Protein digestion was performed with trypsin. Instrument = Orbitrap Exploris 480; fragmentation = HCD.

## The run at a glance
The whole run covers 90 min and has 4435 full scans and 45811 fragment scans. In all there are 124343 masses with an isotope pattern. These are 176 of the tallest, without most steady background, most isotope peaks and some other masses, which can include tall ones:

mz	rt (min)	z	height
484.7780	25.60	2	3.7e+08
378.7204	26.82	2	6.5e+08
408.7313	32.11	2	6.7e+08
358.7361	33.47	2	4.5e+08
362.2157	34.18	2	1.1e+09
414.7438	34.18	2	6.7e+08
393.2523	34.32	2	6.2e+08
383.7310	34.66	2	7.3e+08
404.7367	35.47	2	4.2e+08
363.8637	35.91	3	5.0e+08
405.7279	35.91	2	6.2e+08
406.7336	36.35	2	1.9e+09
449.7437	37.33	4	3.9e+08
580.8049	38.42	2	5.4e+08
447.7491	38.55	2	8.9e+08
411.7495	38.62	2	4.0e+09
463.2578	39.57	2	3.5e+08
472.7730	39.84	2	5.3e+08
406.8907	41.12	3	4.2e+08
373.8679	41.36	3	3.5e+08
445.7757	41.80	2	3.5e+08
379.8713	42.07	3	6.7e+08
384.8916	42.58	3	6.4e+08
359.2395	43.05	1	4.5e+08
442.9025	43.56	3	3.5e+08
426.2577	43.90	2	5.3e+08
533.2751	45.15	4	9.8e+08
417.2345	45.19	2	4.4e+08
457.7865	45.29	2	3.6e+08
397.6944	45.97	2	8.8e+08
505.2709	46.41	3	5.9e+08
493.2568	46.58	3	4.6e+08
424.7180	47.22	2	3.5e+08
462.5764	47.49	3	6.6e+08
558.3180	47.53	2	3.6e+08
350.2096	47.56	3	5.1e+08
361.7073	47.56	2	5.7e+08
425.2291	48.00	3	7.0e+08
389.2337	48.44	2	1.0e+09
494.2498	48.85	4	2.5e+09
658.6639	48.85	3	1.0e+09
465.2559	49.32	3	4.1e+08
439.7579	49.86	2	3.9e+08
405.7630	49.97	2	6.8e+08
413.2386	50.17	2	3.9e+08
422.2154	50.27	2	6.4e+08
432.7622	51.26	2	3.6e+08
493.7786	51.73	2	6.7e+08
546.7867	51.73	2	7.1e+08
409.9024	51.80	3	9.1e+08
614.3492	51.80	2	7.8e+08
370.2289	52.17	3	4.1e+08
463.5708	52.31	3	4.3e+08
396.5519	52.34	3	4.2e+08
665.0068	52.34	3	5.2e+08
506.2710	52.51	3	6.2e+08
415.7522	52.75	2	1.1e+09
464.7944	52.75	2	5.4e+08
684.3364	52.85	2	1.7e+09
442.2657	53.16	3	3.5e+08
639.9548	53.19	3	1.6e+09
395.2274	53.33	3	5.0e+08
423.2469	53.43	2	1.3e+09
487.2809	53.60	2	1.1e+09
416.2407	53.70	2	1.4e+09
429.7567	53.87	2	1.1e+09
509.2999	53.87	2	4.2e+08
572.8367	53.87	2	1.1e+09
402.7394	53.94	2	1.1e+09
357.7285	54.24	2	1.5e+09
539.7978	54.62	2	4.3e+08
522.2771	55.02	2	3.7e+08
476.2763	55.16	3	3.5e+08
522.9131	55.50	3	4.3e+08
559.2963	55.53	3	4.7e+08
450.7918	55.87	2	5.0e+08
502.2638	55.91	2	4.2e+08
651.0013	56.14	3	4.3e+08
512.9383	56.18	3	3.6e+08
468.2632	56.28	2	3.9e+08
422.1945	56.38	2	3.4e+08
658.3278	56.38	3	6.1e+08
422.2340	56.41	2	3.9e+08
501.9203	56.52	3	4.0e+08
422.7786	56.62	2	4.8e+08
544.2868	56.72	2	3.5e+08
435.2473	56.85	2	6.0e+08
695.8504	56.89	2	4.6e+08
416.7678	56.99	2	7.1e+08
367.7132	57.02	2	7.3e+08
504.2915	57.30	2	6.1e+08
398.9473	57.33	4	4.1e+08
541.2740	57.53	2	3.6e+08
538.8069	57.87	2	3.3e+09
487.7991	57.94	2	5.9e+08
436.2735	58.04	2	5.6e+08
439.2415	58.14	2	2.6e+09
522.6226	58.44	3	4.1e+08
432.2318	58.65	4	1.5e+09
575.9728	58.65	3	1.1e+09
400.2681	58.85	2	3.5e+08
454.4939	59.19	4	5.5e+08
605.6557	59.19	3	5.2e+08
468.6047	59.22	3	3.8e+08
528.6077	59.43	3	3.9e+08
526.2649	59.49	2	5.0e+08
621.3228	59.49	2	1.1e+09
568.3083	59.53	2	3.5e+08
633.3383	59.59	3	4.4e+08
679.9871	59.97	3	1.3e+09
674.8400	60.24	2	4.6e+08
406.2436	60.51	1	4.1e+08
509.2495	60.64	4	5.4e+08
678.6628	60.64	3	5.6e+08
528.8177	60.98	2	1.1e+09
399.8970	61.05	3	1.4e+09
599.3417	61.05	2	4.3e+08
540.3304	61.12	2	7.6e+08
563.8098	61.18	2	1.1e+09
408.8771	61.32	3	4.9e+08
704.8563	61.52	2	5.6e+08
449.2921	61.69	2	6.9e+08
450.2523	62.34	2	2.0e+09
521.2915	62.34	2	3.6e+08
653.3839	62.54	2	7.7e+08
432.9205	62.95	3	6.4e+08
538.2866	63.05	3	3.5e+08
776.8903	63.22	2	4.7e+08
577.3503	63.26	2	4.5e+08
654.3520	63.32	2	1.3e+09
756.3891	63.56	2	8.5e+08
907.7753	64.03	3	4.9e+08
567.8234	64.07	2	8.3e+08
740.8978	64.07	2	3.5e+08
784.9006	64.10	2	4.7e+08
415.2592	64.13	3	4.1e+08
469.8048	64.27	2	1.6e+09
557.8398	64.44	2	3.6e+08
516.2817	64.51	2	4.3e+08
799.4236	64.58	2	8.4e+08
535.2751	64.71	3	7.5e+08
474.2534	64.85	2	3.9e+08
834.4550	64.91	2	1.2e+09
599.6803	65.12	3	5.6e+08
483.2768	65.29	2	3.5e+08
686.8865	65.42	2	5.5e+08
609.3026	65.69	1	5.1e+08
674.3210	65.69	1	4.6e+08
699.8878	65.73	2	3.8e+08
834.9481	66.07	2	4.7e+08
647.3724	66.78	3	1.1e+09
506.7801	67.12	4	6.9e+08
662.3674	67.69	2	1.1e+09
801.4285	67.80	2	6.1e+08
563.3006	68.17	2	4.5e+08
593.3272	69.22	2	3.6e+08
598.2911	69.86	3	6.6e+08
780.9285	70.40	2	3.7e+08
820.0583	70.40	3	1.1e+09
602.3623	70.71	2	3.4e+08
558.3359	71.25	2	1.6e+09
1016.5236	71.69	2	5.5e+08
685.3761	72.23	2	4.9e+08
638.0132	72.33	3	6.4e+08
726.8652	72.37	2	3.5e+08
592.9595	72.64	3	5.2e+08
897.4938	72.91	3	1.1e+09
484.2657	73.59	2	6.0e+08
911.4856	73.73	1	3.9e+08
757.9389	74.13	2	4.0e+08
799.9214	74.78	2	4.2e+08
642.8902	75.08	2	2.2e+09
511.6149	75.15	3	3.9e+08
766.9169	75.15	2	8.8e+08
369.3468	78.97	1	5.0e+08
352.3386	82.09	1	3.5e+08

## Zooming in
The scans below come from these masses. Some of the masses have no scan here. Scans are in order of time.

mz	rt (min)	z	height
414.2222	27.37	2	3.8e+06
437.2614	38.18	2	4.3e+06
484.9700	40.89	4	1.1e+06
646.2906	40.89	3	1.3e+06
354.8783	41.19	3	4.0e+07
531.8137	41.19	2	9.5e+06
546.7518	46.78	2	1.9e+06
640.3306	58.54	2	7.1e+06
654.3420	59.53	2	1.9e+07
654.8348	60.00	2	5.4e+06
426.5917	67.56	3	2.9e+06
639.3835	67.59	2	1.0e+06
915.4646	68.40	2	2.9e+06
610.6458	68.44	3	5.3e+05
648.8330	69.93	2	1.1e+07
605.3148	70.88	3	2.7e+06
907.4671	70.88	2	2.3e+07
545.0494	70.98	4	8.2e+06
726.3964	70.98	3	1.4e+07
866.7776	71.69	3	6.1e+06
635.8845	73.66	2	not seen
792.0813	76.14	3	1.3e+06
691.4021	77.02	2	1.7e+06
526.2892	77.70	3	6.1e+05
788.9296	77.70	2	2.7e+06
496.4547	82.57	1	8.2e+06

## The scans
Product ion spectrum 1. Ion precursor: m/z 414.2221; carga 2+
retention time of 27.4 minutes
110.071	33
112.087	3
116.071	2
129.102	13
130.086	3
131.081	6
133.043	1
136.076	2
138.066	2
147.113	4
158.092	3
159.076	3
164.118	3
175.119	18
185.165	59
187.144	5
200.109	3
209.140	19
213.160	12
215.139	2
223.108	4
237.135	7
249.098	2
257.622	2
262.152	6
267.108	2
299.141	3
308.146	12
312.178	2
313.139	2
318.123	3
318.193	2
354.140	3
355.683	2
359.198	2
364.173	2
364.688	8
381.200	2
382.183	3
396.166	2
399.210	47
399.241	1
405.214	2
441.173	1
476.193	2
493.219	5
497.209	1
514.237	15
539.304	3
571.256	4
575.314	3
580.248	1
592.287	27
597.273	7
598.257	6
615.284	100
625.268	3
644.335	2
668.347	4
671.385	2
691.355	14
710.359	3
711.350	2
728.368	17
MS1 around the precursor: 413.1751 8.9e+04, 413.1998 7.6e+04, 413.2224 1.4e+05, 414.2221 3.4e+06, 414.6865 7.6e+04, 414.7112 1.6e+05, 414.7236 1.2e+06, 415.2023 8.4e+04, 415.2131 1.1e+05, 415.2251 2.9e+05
Peak annotations: 175.119 (y1), 262.152 (y2), 399.210 (y3), 514.237 (y4), 257.622 (y4^2), 615.284 (y5), 308.146 (y5^2), 728.368 (y6), 364.688 (y6^2), 213.160 (b2), 158.092 (y1-17), 381.200 (y3-18), 382.183 (y3-17), 497.209 (y4-17), 597.273 (y5-18), 598.257 (y5-17), 299.141 (y5-18^2), 710.359 (y6-18), 355.683 (y6-18^2), 185.165 (a2), 405.214 (parent-18^2), 187.144 (int IT-28), 215.139 (int IT), 354.140 (int TDH), 441.173 (int TDHS), 110.071 (immonium H), 112.087 (immonium R-17)
Call: VITDHSR
Chance of being right: 98%

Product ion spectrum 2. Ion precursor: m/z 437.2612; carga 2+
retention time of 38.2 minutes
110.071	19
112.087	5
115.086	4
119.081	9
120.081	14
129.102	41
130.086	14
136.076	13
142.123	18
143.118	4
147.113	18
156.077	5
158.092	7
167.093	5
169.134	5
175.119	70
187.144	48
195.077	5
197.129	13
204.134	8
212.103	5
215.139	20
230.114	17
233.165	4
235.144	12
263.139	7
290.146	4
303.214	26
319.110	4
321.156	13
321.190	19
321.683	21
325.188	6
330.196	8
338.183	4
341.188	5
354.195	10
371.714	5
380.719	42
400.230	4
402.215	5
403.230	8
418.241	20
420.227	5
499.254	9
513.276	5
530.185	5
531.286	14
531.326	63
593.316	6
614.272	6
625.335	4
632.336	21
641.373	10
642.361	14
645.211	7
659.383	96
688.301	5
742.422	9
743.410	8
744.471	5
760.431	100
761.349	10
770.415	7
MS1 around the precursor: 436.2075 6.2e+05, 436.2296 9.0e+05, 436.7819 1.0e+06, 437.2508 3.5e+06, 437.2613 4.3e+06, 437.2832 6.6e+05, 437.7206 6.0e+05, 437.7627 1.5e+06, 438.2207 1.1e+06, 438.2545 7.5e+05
Peak annotations: 147.113 (y1), 303.214 (y2), 418.241 (y3), 531.326 (y4), 659.383 (y5), 330.196 (y5^2), 760.431 (y6), 380.719 (y6^2), 215.139 (b2), 129.102 (y1-18), 130.086 (y1-17), 400.230 (y3-18), 641.373 (y5-18), 642.361 (y5-17), 321.190 (y5-18^2), 321.683 (y5-17^2), 742.422 (y6-18), 743.410 (y6-17), 371.714 (y6-18^2), 197.129 (b2-18), 325.188 (b3-18), 187.144 (a2), 212.103 (int TQ-18), 230.114 (int TQ), 513.276 (int QIDR), 112.087 (immonium R-17)
Call: ITQIDRK
Chance of being right: 98%

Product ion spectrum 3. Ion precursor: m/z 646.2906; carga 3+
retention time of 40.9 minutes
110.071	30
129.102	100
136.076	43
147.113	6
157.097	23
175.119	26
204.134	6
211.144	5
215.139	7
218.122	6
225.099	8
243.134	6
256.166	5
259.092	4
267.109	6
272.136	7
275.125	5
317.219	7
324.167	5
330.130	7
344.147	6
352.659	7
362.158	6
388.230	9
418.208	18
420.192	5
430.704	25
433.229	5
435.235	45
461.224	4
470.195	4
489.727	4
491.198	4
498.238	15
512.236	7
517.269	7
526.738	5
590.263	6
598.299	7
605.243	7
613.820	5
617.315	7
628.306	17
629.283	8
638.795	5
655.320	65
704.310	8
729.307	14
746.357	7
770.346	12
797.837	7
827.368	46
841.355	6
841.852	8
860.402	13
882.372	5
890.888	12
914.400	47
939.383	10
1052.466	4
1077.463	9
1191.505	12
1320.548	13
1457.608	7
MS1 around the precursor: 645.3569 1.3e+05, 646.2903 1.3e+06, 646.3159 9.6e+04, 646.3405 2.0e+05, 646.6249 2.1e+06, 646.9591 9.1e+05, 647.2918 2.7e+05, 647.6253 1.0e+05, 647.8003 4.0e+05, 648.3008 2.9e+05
Peak annotations: 175.119 (y1), 435.235 (y3), 218.122 (y3^2), 598.299 (y4), 655.320 (y5), 770.346 (y6), 827.368 (y7), 914.400 (y8), 1077.463 (y9), 1191.505 (y10), 1320.548 (y11), 1457.608 (y12), 729.307 (y12^2), 797.837 (y13^2), 841.355 (y14^2), 890.888 (y15^2), 157.097 (b2), 256.166 (b3), 617.315 (b6), 746.357 (b7), 860.402 (b8), 430.704 (b8^2), 512.236 (b9^2), 418.208 (y3-17), 882.372 (y15-17^2), 129.102 (a2), 225.099 (int SH), 267.109 (int HE), 275.125 (int HH), 324.167 (int VSH), 344.147 (int SHH-18), 362.158 (int SHH), 461.224 (int VSHH), 491.198 (int SHHE), 110.071 (immonium H), 136.076 (immonium Y), 841.852 (y14^2 isotope)
Call: GVVSHHENYSGDGYPYR
Chance of being right: 99%

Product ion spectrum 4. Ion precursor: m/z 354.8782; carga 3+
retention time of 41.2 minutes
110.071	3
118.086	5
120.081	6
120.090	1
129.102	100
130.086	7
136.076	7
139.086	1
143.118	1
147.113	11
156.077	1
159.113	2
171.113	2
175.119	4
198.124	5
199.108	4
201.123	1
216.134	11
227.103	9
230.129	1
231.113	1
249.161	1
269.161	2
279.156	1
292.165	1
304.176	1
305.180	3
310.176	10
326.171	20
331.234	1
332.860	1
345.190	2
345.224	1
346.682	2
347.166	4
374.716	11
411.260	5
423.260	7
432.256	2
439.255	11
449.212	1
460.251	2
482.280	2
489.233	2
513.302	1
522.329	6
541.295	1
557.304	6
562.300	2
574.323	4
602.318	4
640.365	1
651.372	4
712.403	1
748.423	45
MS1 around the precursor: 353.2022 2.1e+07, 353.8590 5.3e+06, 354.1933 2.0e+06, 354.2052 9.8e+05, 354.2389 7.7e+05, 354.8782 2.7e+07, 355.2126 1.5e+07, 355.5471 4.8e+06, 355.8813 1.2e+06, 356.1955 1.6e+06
Peak annotations: 147.113 (y1), 310.176 (y2), 423.260 (y3), 522.329 (y4), 651.372 (y5), 748.423 (y6), 374.716 (y6^2), 482.280 (y8^2), 541.295 (b5), 640.365 (b6), 129.102 (y1-18), 130.086 (y1-17), 292.165 (y2-18), 159.113 (a2), 513.302 (a5), 326.171 (int PEV), 439.255 (int PEVI), 602.318 (int PEVIY), 136.076 (immonium Y)
Call: VSKPEVIYK
Chance of being right: 99%

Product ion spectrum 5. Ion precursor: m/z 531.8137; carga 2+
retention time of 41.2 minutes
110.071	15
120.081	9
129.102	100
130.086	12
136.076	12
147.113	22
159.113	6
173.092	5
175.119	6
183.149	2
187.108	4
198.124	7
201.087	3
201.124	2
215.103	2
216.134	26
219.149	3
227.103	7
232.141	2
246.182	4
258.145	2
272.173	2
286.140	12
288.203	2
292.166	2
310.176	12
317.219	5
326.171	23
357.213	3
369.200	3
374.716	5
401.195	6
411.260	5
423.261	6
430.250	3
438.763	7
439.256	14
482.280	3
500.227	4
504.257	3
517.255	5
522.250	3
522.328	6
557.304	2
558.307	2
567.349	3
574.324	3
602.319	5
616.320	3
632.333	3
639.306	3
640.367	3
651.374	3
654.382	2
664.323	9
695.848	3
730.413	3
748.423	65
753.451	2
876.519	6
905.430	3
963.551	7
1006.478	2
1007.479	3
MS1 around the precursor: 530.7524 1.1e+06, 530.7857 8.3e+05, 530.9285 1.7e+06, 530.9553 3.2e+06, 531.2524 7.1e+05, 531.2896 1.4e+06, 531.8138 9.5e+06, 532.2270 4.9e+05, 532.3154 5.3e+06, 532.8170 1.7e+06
Same neutral mass as scan 4, at another charge and at about the same time. Recurring here: that scan's y1, y2, y3, y4, y5, y6, y6^2 and y8^2.
Peak annotations: 147.113 (y1), 310.176 (y2), 423.261 (y3), 522.328 (y4), 651.374 (y5), 748.423 (y6), 374.716 (y6^2), 876.519 (y7), 438.763 (y7^2), 963.551 (y8), 482.280 (y8^2), 187.108 (b2), 640.367 (b6), 753.451 (b7), 129.102 (y1-18), 130.086 (y1-17), 292.166 (y2-18), 730.413 (y6-18), 430.250 (y7-17^2), 159.113 (a2), 326.171 (int PEV), 439.256 (int PEVI), 602.319 (int PEVIY), 136.076 (immonium Y)
Call: VSKPEVIYK
Chance of being right: 99%

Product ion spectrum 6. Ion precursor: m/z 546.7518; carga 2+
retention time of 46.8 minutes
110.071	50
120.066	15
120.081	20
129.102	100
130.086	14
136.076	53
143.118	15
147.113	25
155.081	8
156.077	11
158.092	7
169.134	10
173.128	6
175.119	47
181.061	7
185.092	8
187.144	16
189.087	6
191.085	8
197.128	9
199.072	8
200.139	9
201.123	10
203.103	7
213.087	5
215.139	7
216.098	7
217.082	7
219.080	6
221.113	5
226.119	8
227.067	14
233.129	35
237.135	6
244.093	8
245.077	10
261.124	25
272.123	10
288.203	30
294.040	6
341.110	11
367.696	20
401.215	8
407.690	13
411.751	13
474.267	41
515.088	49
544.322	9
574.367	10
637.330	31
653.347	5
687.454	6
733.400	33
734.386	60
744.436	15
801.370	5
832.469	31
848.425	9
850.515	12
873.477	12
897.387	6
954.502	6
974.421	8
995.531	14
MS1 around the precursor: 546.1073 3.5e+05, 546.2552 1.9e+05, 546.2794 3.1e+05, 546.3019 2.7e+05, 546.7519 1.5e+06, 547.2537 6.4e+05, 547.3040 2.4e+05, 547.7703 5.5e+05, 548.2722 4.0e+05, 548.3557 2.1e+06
Peak annotations: 175.119 (y1), 288.203 (y2), 474.267 (y4), 637.330 (y5), 734.386 (y6), 367.696 (y6^2), 848.425 (y7), 245.077 (b2), 158.092 (y1-17), 227.067 (b2-18), 341.110 (b3-18), 217.082 (a2), 136.076 (immonium Y)
Call: EDNPYGELR
Chance of being right: 99%

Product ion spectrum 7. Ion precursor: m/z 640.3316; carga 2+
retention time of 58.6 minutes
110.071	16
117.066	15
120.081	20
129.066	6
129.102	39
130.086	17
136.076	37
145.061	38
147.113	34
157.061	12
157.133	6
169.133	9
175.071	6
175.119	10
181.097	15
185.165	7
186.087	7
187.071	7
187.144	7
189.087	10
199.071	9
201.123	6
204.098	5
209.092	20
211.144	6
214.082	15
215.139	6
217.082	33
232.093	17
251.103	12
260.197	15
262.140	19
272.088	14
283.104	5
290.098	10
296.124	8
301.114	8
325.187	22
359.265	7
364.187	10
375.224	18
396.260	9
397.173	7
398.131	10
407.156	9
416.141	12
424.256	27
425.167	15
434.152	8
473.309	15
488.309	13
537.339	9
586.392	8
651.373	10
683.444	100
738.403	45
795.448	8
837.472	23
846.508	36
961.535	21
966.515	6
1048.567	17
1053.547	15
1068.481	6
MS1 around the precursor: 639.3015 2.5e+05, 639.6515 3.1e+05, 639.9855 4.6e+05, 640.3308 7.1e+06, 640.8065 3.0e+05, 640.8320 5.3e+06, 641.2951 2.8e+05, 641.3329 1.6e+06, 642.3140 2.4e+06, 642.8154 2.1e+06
Peak annotations: 147.113 (y1), 260.197 (y2), 359.265 (y3), 473.309 (y4), 586.392 (y5), 683.444 (y6), 846.508 (y7), 961.535 (y8), 1048.567 (y9), 145.061 (b2), 232.093 (b3), 434.152 (b5), 129.102 (y1-18), 130.086 (y1-17), 214.082 (b3-18), 301.114 (b4-18), 416.141 (b5-18), 117.066 (a2), 204.098 (a3), 157.061 (int SS-18), 175.071 (int SS), 211.144 (int PL), 272.088 (int SSD-18), 290.098 (int SSD), 325.187 (int PLN), 424.256 (int PLNV), 537.339 (int PLNVL), 136.076 (immonium Y)
Call: SGSSDYPLNVLK
Chance of being right: 99%

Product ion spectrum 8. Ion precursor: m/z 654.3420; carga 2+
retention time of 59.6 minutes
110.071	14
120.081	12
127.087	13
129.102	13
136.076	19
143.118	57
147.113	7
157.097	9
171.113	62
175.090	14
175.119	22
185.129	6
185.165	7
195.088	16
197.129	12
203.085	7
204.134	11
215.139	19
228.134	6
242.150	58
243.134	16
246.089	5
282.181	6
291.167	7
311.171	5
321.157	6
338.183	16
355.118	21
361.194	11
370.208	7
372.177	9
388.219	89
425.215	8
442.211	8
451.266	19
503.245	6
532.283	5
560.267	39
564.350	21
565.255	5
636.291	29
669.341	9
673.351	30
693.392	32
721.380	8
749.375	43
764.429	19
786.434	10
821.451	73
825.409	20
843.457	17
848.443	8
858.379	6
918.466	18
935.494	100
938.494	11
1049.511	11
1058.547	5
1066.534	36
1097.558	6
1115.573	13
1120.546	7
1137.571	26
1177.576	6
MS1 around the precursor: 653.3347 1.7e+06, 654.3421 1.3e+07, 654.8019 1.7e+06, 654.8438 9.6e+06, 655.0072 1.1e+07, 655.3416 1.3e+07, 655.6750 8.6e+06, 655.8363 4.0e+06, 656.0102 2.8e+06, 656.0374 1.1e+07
Peak annotations: 175.119 (y1), 338.183 (y2), 451.266 (y3), 564.350 (y4), 693.392 (y5), 764.429 (y6), 821.451 (y7), 935.494 (y8), 1066.534 (y9), 1137.571 (y10), 171.113 (b2), 242.150 (b3), 321.157 (y2-17), 918.466 (y8-17), 1049.511 (y9-17), 1120.546 (y10-17), 143.118 (a2), 175.090 (int AM-28), 185.129 (int LA), 203.085 (int AM), 215.139 (int EI-28), 243.134 (int EI), 246.089 (int MN), 136.076 (immonium Y)
Call: GLAMNGAEIIYR
Chance of being right: 99%

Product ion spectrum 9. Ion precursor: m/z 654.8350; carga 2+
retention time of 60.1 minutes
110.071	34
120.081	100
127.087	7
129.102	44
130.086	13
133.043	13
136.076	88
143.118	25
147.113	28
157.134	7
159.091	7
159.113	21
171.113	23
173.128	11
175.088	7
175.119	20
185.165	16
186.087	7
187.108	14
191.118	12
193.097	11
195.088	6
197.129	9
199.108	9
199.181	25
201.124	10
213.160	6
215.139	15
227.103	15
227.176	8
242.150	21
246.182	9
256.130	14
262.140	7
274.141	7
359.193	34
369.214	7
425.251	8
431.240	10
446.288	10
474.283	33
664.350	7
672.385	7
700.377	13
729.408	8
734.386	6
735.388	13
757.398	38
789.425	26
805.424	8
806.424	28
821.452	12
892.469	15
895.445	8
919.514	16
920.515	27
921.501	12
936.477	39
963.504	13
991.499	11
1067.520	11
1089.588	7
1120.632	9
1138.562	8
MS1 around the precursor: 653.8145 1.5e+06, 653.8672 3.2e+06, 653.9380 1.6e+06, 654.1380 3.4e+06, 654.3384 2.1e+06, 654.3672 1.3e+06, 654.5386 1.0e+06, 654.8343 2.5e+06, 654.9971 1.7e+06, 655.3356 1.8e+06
Compared with scan 8, the neutral mass is about 0.99 Da heavier. Shared peaks include scan 8's b2, b3, y1 and y7. Shifted by that mass: scan 8's y8 to 936.477, y9 to 1067.520, y10 to 1138.562.
Peak annotations: 175.119 (y1), 821.452 (y7), 936.477 (y8), 1067.520 (y9), 1138.562 (y10), 171.113 (b2), 242.150 (b3), 143.118 (a2), 136.076 (immonium Y)
Call: GLAMN[Deamidated]GAEIIYR
Chance of being right: 75%
Not ruled out: another sequence or form (25%)

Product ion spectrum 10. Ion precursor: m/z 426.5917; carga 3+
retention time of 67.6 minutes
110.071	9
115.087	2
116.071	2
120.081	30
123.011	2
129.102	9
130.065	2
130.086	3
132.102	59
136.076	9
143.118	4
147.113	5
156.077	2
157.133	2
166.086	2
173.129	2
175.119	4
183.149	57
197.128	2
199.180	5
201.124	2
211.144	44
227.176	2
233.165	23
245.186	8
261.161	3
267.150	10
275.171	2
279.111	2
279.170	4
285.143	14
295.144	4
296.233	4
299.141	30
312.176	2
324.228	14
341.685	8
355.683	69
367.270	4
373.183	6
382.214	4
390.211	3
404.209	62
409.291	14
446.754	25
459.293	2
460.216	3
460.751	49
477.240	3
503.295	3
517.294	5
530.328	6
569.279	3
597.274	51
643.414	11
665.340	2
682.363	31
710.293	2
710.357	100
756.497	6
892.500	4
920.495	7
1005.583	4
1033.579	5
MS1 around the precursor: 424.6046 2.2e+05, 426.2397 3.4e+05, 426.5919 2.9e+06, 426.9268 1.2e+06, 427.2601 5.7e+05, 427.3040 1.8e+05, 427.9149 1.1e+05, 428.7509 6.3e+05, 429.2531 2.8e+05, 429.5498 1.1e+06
Peak annotations: 132.102 (y1), 245.186 (y2), 373.183 (b3), 460.216 (b4), 597.274 (b5), 299.141 (b5^2), 710.357 (b6), 355.683 (b6^2), 404.209 (b7^2), 920.495 (b8), 460.751 (b8^2), 1033.579 (b9), 517.294 (b9^2), 227.176 (y2-18), 569.279 (a5), 682.363 (a6), 892.500 (a8), 1005.583 (a9), 183.149 (int IP-28), 211.144 (int IP), 324.228 (int IPI), 110.071 (immonium H)
Call: RTDSHIPILIL
Chance of being right: 99%

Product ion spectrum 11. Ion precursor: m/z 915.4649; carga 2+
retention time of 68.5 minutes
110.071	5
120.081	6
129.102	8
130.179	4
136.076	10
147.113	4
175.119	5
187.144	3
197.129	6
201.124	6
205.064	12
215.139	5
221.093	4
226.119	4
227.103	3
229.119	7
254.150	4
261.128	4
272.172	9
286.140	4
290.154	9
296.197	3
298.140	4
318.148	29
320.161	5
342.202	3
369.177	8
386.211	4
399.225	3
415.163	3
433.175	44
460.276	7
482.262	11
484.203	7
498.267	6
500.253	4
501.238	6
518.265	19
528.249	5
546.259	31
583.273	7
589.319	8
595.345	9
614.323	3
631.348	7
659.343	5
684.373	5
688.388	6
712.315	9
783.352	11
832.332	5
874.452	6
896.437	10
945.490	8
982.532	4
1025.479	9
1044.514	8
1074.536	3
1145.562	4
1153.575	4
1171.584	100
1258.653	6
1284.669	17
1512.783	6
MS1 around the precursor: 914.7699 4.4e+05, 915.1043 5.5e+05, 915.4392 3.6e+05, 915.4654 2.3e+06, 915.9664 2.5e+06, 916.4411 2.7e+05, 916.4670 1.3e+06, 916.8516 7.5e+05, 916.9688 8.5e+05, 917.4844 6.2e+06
Peak annotations: 147.113 (y1), 460.276 (y4), 589.319 (y5), 688.388 (y6), 874.452 (y8), 945.490 (y9), 1074.536 (y10), 1171.584 (y11), 1284.669 (y12), 1512.783 (y14), 205.064 (b2), 318.148 (b3), 433.175 (b4), 546.259 (b5), 659.343 (b6), 129.102 (y1-18), 1153.575 (y11-18), 254.150 (b3-64), 369.177 (b4-64), 415.163 (b4-18), 482.262 (b5-64), 528.249 (b5-18), 595.345 (b6-64), 290.154 (a3), 518.265 (a5), 631.348 (a6), 201.124 (int ID-28), 227.103 (int PE), 229.119 (int ID), 286.140 (int GID), 298.140 (int PEA), 342.202 (int IDI), 399.225 (int GIDI), 484.203 (int PEAGE), 583.273 (int PEAGEV)
Call: M[Oxidation]GIDIIPEAGEVEALEK
Chance of being right: 99%

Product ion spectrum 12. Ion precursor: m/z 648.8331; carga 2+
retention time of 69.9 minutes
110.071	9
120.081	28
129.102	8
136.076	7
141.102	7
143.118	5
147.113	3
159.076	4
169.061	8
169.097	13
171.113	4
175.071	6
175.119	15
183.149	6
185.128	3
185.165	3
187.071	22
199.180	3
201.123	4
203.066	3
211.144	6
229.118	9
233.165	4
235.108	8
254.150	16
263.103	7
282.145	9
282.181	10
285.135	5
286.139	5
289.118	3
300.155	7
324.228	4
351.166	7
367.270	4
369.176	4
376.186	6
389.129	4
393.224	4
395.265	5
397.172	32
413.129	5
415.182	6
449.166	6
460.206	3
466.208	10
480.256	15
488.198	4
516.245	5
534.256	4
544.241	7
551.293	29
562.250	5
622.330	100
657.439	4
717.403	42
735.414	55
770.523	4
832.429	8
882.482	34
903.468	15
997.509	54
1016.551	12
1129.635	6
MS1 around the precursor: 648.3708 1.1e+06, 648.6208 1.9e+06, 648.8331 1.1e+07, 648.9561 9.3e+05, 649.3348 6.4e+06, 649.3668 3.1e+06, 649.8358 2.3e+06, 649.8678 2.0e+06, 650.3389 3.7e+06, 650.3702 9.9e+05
Peak annotations: 175.119 (y1), 393.224 (y3), 480.256 (y4), 551.293 (y5), 622.330 (y6), 735.414 (y7), 882.482 (y8), 997.509 (y9), 187.071 (b2), 300.155 (b3), 415.182 (b4), 562.250 (b5), 717.403 (y7-18), 169.061 (b2-18), 282.145 (b3-18), 397.172 (b4-18), 544.241 (b5-18), 159.076 (a2), 534.256 (a5), 143.118 (int GI-28), 171.113 (int GI), 185.128 (int IA), 201.123 (int ID-28), 229.118 (int ID), 235.108 (int SF), 263.103 (int DF), 286.139 (int GID), 376.186 (int IDF), 120.081 (immonium F)
Call: EGIDFIAASFAR
Chance of being right: 99%

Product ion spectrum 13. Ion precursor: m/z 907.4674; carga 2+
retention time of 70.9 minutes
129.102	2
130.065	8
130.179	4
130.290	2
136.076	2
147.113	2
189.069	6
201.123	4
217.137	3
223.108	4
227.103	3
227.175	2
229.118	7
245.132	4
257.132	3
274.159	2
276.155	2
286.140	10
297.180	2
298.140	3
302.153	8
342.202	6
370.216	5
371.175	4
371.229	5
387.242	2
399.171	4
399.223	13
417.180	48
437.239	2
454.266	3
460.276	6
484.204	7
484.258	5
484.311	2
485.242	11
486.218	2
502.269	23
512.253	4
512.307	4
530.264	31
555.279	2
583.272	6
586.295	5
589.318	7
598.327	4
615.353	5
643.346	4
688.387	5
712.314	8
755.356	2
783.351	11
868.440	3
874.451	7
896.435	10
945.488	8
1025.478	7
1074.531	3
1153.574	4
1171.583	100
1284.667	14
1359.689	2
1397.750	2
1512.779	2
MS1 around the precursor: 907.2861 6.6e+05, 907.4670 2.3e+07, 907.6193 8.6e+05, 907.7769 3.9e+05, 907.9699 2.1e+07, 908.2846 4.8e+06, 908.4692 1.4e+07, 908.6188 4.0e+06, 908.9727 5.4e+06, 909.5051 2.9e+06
Compared with scan 11, this peptide measures about 15.99 Da lighter. Recurring here: that scan's y5, y6, y8, y9, y10, y11, y12 and y14. Shifted by that mass: that scan's b2 to 189.069, b3 to 302.153, b4 to 417.180, b5 to 530.264, b6 to 643.346.
Peak annotations: 147.113 (y1), 276.155 (y2), 460.276 (y4), 589.318 (y5), 688.387 (y6), 874.451 (y8), 945.488 (y9), 1074.531 (y10), 1171.583 (y11), 586.295 (y11^2), 1284.667 (y12), 1397.750 (y13), 1512.779 (y14), 189.069 (b2), 302.153 (b3), 417.180 (b4), 530.264 (b5), 643.346 (b6), 129.102 (y1-18), 371.229 (y3-18), 1153.574 (y11-18), 399.171 (b4-18), 512.253 (b5-18), 274.159 (a3), 502.269 (a5), 615.353 (a6), 201.123 (int ID-28), 227.103 (int PE), 227.175 (int II), 229.118 (int ID), 286.140 (int GID), 298.140 (int PEA), 342.202 (int IDI), 399.223 (int GIDI), 484.204 (int PEAGE), 583.272 (int PEAGEV)
Call: MGIDIIPEAGEVEALEK
Chance of being right: 99%

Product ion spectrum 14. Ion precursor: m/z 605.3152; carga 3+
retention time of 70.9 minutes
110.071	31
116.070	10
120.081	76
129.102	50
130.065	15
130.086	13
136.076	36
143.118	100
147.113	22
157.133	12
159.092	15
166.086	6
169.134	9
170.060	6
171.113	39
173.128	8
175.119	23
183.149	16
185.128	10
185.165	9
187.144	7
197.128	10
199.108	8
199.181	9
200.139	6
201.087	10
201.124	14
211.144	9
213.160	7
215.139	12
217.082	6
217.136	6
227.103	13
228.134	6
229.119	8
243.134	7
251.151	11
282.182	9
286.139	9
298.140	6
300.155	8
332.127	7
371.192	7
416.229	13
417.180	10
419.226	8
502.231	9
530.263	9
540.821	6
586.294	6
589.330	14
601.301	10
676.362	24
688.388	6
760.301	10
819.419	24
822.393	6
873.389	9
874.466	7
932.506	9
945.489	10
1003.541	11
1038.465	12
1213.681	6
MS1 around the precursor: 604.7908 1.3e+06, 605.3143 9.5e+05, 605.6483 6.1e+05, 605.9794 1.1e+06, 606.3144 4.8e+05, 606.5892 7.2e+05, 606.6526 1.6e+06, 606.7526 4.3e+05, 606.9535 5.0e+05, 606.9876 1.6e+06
Same neutral mass as scan 13, in a different charge state and at about the same time. Shared peaks include that scan's b4, b5, y1, y6, y9 and y11^2.
Peak annotations: 147.113 (y1), 688.388 (y6), 945.489 (y9), 586.294 (y11^2), 417.180 (b4), 530.263 (b5), 129.102 (y1-18), 130.086 (y1-17)
Call: MGIDIIPEAGEVEALEK
Chance of being right: 90%

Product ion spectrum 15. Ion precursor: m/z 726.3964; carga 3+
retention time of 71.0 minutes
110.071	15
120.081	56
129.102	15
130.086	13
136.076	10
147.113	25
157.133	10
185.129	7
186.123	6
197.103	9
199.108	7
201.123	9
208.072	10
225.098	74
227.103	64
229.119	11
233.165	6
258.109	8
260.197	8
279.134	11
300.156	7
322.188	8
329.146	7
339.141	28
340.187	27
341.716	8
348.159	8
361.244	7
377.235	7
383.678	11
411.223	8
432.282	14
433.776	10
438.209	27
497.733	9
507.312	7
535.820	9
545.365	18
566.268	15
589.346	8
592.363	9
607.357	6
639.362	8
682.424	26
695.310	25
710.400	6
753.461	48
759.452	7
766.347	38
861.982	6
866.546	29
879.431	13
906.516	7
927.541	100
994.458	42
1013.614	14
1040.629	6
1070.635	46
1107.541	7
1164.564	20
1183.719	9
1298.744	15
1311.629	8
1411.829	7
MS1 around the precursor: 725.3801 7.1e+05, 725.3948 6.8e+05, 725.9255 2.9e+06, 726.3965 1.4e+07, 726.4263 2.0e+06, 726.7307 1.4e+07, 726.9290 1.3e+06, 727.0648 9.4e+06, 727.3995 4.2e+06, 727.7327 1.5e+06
Peak annotations: 147.113 (y1), 260.197 (y2), 361.244 (y3), 432.282 (y4), 545.365 (y5), 682.424 (y6), 341.716 (y6^2), 753.461 (y7), 377.235 (y7^2), 866.546 (y8), 433.776 (y8^2), 1013.614 (y9), 507.312 (y9^2), 1070.635 (y10), 535.820 (y10^2), 1183.719 (y11), 592.363 (y11^2), 1298.744 (y12), 1411.829 (y13), 225.098 (b2), 339.141 (b3), 438.209 (b4), 566.268 (b5), 695.310 (b6), 348.159 (b6^2), 766.347 (b7), 383.678 (b7^2), 879.431 (b8), 994.458 (b9), 497.733 (b9^2), 1107.541 (b10), 1164.564 (b11), 1311.629 (b12), 129.102 (y1-18), 130.086 (y1-17), 861.982 (y16-17^2), 197.103 (a2), 157.133 (int AL-28), 185.129 (int AL), 201.123 (int LD-28), 229.119 (int LD), 258.109 (int QE), 300.156 (int ALD), 322.188 (int IAH), 329.146 (int QEA), 110.071 (immonium H), 120.081 (immonium F)
Call: SHNVQEALDLGFIAHLATIK
Chance of being right: 99%

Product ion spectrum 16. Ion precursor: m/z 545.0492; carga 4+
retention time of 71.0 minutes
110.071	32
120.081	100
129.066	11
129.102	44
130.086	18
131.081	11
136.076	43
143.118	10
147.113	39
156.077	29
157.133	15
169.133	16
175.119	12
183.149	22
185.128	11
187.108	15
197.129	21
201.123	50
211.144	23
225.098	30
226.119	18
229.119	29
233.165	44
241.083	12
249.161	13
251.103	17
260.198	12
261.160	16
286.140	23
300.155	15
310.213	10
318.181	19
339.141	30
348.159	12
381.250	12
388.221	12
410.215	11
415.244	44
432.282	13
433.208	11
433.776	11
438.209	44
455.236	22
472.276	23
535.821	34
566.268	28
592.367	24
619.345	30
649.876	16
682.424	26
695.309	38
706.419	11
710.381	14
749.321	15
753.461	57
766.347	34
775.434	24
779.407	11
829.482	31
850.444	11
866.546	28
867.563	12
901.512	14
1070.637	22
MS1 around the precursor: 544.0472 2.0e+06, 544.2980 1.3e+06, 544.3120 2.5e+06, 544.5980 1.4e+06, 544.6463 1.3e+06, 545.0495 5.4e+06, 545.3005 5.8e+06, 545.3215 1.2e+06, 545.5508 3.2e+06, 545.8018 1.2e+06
Same neutral mass as scan 15, at another charge and at about the same time. Recurring here: scan 15's y4, y6, y7, y8, y8^2, y10, y10^2 and y11^2.
Peak annotations: 147.113 (y1), 260.198 (y2), 432.282 (y4), 682.424 (y6), 753.461 (y7), 866.546 (y8), 433.776 (y8^2), 1070.637 (y10), 535.821 (y10^2), 592.367 (y11^2), 649.876 (y12^2), 706.419 (y13^2), 225.098 (b2), 339.141 (b3), 438.209 (b4), 566.268 (b5), 695.309 (b6), 348.159 (b6^2), 766.347 (b7), 129.102 (y1-18), 130.086 (y1-17), 749.321 (b7-17), 410.215 (a4), 157.133 (int AL-28), 185.128 (int AL), 201.123 (int LD-28), 229.119 (int LD), 233.165 (int FI-28), 261.160 (int FI), 286.140 (int DLG), 300.155 (int ALD), 318.181 (int LGF), 433.208 (int DLGF), 110.071 (immonium H), 120.081 (immonium F)
Call: SHNVQEALDLGFIAHLATIK
Chance of being right: 99%

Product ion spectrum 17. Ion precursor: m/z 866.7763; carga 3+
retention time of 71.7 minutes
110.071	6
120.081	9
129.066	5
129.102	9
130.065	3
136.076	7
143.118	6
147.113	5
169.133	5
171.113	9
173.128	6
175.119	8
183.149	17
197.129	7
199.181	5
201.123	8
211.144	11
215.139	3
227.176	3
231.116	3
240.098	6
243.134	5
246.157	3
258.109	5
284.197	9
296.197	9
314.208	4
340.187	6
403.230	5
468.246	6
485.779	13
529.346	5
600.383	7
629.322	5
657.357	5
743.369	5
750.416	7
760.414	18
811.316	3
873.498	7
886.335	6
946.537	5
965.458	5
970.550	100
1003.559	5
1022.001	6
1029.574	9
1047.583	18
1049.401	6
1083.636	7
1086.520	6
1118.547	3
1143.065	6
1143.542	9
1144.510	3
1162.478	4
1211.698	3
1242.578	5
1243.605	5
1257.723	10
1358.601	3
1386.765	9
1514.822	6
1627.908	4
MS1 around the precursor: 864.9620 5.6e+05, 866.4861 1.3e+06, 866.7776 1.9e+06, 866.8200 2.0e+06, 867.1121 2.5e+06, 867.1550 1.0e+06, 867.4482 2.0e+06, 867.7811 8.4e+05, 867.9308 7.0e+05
Peak annotations: 147.113 (y1), 403.230 (y4), 629.322 (y6), 743.369 (y7), 965.458 (y16^2), 1022.001 (y17^2), 1086.520 (y18^2), 1143.065 (y19^2), 201.123 (b2), 314.208 (b3), 129.102 (y1-18), 296.197 (b3-18), 1118.547 (b19-17^2), 173.128 (a2), 120.081 (immonium F)
Call: ISILEIELQRPDFWDNPEGAQK
Chance of being right: 90%

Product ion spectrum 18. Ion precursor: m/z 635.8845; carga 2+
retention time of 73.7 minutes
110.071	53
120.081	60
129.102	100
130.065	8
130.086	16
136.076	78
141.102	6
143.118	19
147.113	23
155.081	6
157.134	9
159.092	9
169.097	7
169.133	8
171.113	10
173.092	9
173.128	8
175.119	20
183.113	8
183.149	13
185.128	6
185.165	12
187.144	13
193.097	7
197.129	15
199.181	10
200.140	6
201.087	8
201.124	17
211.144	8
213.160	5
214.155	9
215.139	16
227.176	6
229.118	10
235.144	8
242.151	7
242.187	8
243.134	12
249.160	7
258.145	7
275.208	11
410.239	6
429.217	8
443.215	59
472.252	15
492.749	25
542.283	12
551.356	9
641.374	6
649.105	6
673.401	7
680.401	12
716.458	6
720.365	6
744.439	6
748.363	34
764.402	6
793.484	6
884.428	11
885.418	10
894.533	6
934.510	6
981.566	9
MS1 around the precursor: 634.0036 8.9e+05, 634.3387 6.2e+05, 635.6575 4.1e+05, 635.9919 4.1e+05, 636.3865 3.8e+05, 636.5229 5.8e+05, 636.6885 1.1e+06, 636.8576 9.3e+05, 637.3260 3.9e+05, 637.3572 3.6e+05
Peak annotations: 147.113 (y1), 716.458 (y6), 242.151 (b2), 129.102 (y1-18), 130.086 (y1-17), 258.145 (y2-18), 214.155 (a2)
Call: QLAELLTLIEK
Chance of being right: 35%
Not ruled out: another sequence or form (65%)

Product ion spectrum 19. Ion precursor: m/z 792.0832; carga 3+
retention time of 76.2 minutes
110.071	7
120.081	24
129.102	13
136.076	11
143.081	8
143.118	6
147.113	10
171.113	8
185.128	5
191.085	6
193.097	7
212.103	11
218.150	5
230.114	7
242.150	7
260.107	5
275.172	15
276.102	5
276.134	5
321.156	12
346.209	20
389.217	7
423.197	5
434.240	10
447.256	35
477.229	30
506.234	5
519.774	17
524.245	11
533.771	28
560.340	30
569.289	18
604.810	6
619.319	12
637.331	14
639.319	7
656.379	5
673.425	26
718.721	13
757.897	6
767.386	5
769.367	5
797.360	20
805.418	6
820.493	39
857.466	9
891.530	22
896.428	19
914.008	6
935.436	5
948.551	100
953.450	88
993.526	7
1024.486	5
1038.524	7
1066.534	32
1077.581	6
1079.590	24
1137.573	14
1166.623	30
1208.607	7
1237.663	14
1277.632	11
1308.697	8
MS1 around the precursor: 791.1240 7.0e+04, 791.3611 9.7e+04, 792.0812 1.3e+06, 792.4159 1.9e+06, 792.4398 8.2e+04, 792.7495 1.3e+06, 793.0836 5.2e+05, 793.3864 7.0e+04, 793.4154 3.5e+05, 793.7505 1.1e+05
Peak annotations: 147.113 (y1), 218.150 (y2), 275.172 (y3), 346.209 (y4), 447.256 (y5), 560.340 (y6), 673.425 (y7), 820.493 (y8), 891.530 (y9), 948.551 (y10), 1079.590 (y11), 1166.623 (y12), 1237.663 (y13), 1308.697 (y14), 423.197 (b4), 212.103 (b4^2), 524.245 (b5), 637.331 (b6), 797.360 (b7), 896.428 (b8), 953.450 (b9), 477.229 (b9^2), 1066.534 (b10), 533.771 (b10^2), 1137.573 (b11), 569.289 (b11^2), 1208.607 (b12), 604.810 (b12^2), 129.102 (y1-18), 506.234 (b5-18), 619.319 (b6-18), 935.436 (b9-18), 1277.632 (b13-18), 639.319 (b13-18^2), 769.367 (a7), 143.081 (int AA), 143.118 (int GL-28), 171.113 (int GL), 185.128 (int LA), 230.114 (int AAS), 242.150 (int GLA), 260.107 (int C[Carbamidomethyl]V), 276.102 (int SMG), 276.134 (int GAF), 389.217 (int GAFL), 110.071 (immonium H), 120.081 (immonium F)
Call: ADVHTIC[Carbamidomethyl]VGLAASMGAFLLTAGAK
Chance of being right: 99%

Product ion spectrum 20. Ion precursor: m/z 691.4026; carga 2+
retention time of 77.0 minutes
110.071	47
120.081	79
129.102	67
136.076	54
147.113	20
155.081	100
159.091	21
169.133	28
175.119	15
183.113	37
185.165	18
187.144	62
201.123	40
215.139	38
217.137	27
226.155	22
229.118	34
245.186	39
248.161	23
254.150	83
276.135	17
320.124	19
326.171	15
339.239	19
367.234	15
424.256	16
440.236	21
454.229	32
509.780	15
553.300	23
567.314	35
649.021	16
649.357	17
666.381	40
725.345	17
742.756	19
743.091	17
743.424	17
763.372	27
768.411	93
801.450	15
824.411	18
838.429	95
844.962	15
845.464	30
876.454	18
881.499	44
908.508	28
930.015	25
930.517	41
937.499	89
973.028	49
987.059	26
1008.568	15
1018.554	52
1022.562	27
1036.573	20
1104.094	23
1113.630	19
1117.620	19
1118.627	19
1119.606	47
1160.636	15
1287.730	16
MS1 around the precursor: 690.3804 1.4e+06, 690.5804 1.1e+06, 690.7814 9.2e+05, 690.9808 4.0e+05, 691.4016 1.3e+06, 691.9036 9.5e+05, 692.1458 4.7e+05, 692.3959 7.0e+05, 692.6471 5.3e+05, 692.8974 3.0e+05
Peak annotations: 245.186 (y2), 567.314 (b5), 666.381 (b6), 838.429 (b8), 937.499 (b9), 1036.573 (b10), 649.357 (b6-17), 1018.554 (b10-18), 1119.606 (b11-18), 1008.568 (a10), 326.171 (int PEV), 454.229 (int PEVQ), 553.300 (int PEVQV)
Call: IPEVQVGDVVTLL
Chance of being right: 99%

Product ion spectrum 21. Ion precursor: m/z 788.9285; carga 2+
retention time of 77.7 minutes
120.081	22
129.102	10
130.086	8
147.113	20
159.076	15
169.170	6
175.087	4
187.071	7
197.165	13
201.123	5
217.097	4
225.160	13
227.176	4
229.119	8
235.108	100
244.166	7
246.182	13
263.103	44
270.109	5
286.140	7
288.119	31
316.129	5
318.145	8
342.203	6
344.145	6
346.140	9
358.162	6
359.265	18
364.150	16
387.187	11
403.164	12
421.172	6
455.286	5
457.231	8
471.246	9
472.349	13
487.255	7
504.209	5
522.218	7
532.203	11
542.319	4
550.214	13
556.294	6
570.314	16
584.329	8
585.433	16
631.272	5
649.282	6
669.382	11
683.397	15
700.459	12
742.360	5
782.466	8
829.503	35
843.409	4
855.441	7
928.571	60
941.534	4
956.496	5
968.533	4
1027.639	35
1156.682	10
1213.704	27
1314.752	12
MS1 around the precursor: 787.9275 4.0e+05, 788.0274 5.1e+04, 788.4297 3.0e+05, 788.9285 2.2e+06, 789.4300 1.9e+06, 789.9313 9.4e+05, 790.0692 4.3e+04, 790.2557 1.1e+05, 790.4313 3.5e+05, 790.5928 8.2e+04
Peak annotations: 147.113 (y1), 246.182 (y2), 359.265 (y3), 472.349 (y4), 585.433 (y5), 700.459 (y6), 829.503 (y7), 928.571 (y8), 1027.639 (y9), 1156.682 (y10), 1213.704 (y11), 1314.752 (y12), 263.103 (b2), 364.150 (b3), 421.172 (b4), 550.214 (b5), 649.282 (b6), 129.102 (y1-18), 130.086 (y1-17), 346.140 (b3-18), 403.164 (b4-18), 532.203 (b5-18), 631.272 (b6-18), 235.108 (a2), 522.218 (a5), 159.076 (int TG), 187.071 (int GE), 201.123 (int EV-28), 227.176 (int LL), 229.119 (int EV), 270.109 (int TGE-18), 286.140 (int GEV), 288.119 (int TGE), 342.203 (int DLL), 344.145 (int VED), 358.162 (int EDL), 387.187 (int TGEV), 455.286 (int DLLL), 457.231 (int EVVE), 471.246 (int EDLL), 120.081 (immonium F)
Call: DFTGEVVEDLLLVK
Chance of being right: 99%

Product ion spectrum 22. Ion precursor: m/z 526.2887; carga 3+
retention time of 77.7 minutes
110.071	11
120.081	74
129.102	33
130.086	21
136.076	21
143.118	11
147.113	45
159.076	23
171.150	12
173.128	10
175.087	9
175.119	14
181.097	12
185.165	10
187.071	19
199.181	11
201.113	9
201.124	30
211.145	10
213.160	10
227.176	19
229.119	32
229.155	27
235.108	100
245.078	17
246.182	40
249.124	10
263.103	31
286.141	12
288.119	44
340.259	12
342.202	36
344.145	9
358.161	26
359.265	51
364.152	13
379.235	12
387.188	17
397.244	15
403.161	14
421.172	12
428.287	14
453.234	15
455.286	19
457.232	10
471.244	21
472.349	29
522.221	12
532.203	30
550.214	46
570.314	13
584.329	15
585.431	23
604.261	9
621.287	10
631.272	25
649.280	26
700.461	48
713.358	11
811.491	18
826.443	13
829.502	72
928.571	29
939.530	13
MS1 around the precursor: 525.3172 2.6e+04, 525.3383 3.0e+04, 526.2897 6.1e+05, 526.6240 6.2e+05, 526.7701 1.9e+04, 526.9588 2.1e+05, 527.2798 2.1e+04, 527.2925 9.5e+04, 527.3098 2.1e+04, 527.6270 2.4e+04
The same neutral mass as scan 21, in a different charge state and at about the same time. The peaks in common include that scan's y1, y2, y3, y4, y5, y6, y7 and y8.
Peak annotations: 147.113 (y1), 246.182 (y2), 359.265 (y3), 472.349 (y4), 585.431 (y5), 700.461 (y6), 829.502 (y7), 928.571 (y8), 263.103 (b2), 364.152 (b3), 421.172 (b4), 550.214 (b5), 649.280 (b6), 129.102 (y1-18), 130.086 (y1-17), 229.155 (y2-17), 811.491 (y7-18), 403.161 (b4-18), 532.203 (b5-18), 631.272 (b6-18), 235.108 (a2), 522.221 (a5), 621.287 (a6), 159.076 (int TG), 185.165 (int LV-28), 187.071 (int GE), 199.181 (int LL-28), 201.124 (int EV-28), 213.160 (int LV), 227.176 (int LL), 229.119 (int EV), 245.078 (int ED), 249.124 (int FT), 286.141 (int GEV), 288.119 (int TGE), 340.259 (int LLL), 342.202 (int DLL), 344.145 (int VED), 358.161 (int EDL), 387.188 (int TGEV), 455.286 (int DLLL), 457.232 (int EVVE), 471.244 (int EDLL), 120.081 (immonium F)
Call: DFTGEVVEDLLLVK
Chance of being right: 99%

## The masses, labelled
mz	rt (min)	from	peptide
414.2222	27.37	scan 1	VITDHSR
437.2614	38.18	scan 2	ITQIDRK
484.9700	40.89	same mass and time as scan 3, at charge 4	GVVSHHENYSGDGYPYR
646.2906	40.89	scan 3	GVVSHHENYSGDGYPYR
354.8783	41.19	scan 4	VSKPEVIYK
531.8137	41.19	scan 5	VSKPEVIYK
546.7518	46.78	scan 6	EDNPYGELR
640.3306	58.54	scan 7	SGSSDYPLNVLK
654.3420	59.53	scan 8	GLAMNGAEIIYR
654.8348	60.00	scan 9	GLAMN[Deamidated]GAEIIYR (uncertain)
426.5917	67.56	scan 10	RTDSHIPILIL
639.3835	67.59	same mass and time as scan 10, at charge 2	RTDSHIPILIL
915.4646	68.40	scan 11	M[Oxidation]GIDIIPEAGEVEALEK
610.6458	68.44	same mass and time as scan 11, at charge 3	M[Oxidation]GIDIIPEAGEVEALEK
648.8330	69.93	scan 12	EGIDFIAASFAR
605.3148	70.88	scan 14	MGIDIIPEAGEVEALEK
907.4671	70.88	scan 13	MGIDIIPEAGEVEALEK
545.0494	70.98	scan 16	SHNVQEALDLGFIAHLATIK
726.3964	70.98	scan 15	SHNVQEALDLGFIAHLATIK
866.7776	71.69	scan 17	ISILEIELQRPDFWDNPEGAQK
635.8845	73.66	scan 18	QLAELLTLIEK (only a guess)
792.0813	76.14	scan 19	ADVHTIC[Carbamidomethyl]VGLAASMGAFLLTAGAK
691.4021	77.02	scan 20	IPEVQVGDVVTLL
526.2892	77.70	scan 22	DFTGEVVEDLLLVK
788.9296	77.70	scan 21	DFTGEVVEDLLLVK
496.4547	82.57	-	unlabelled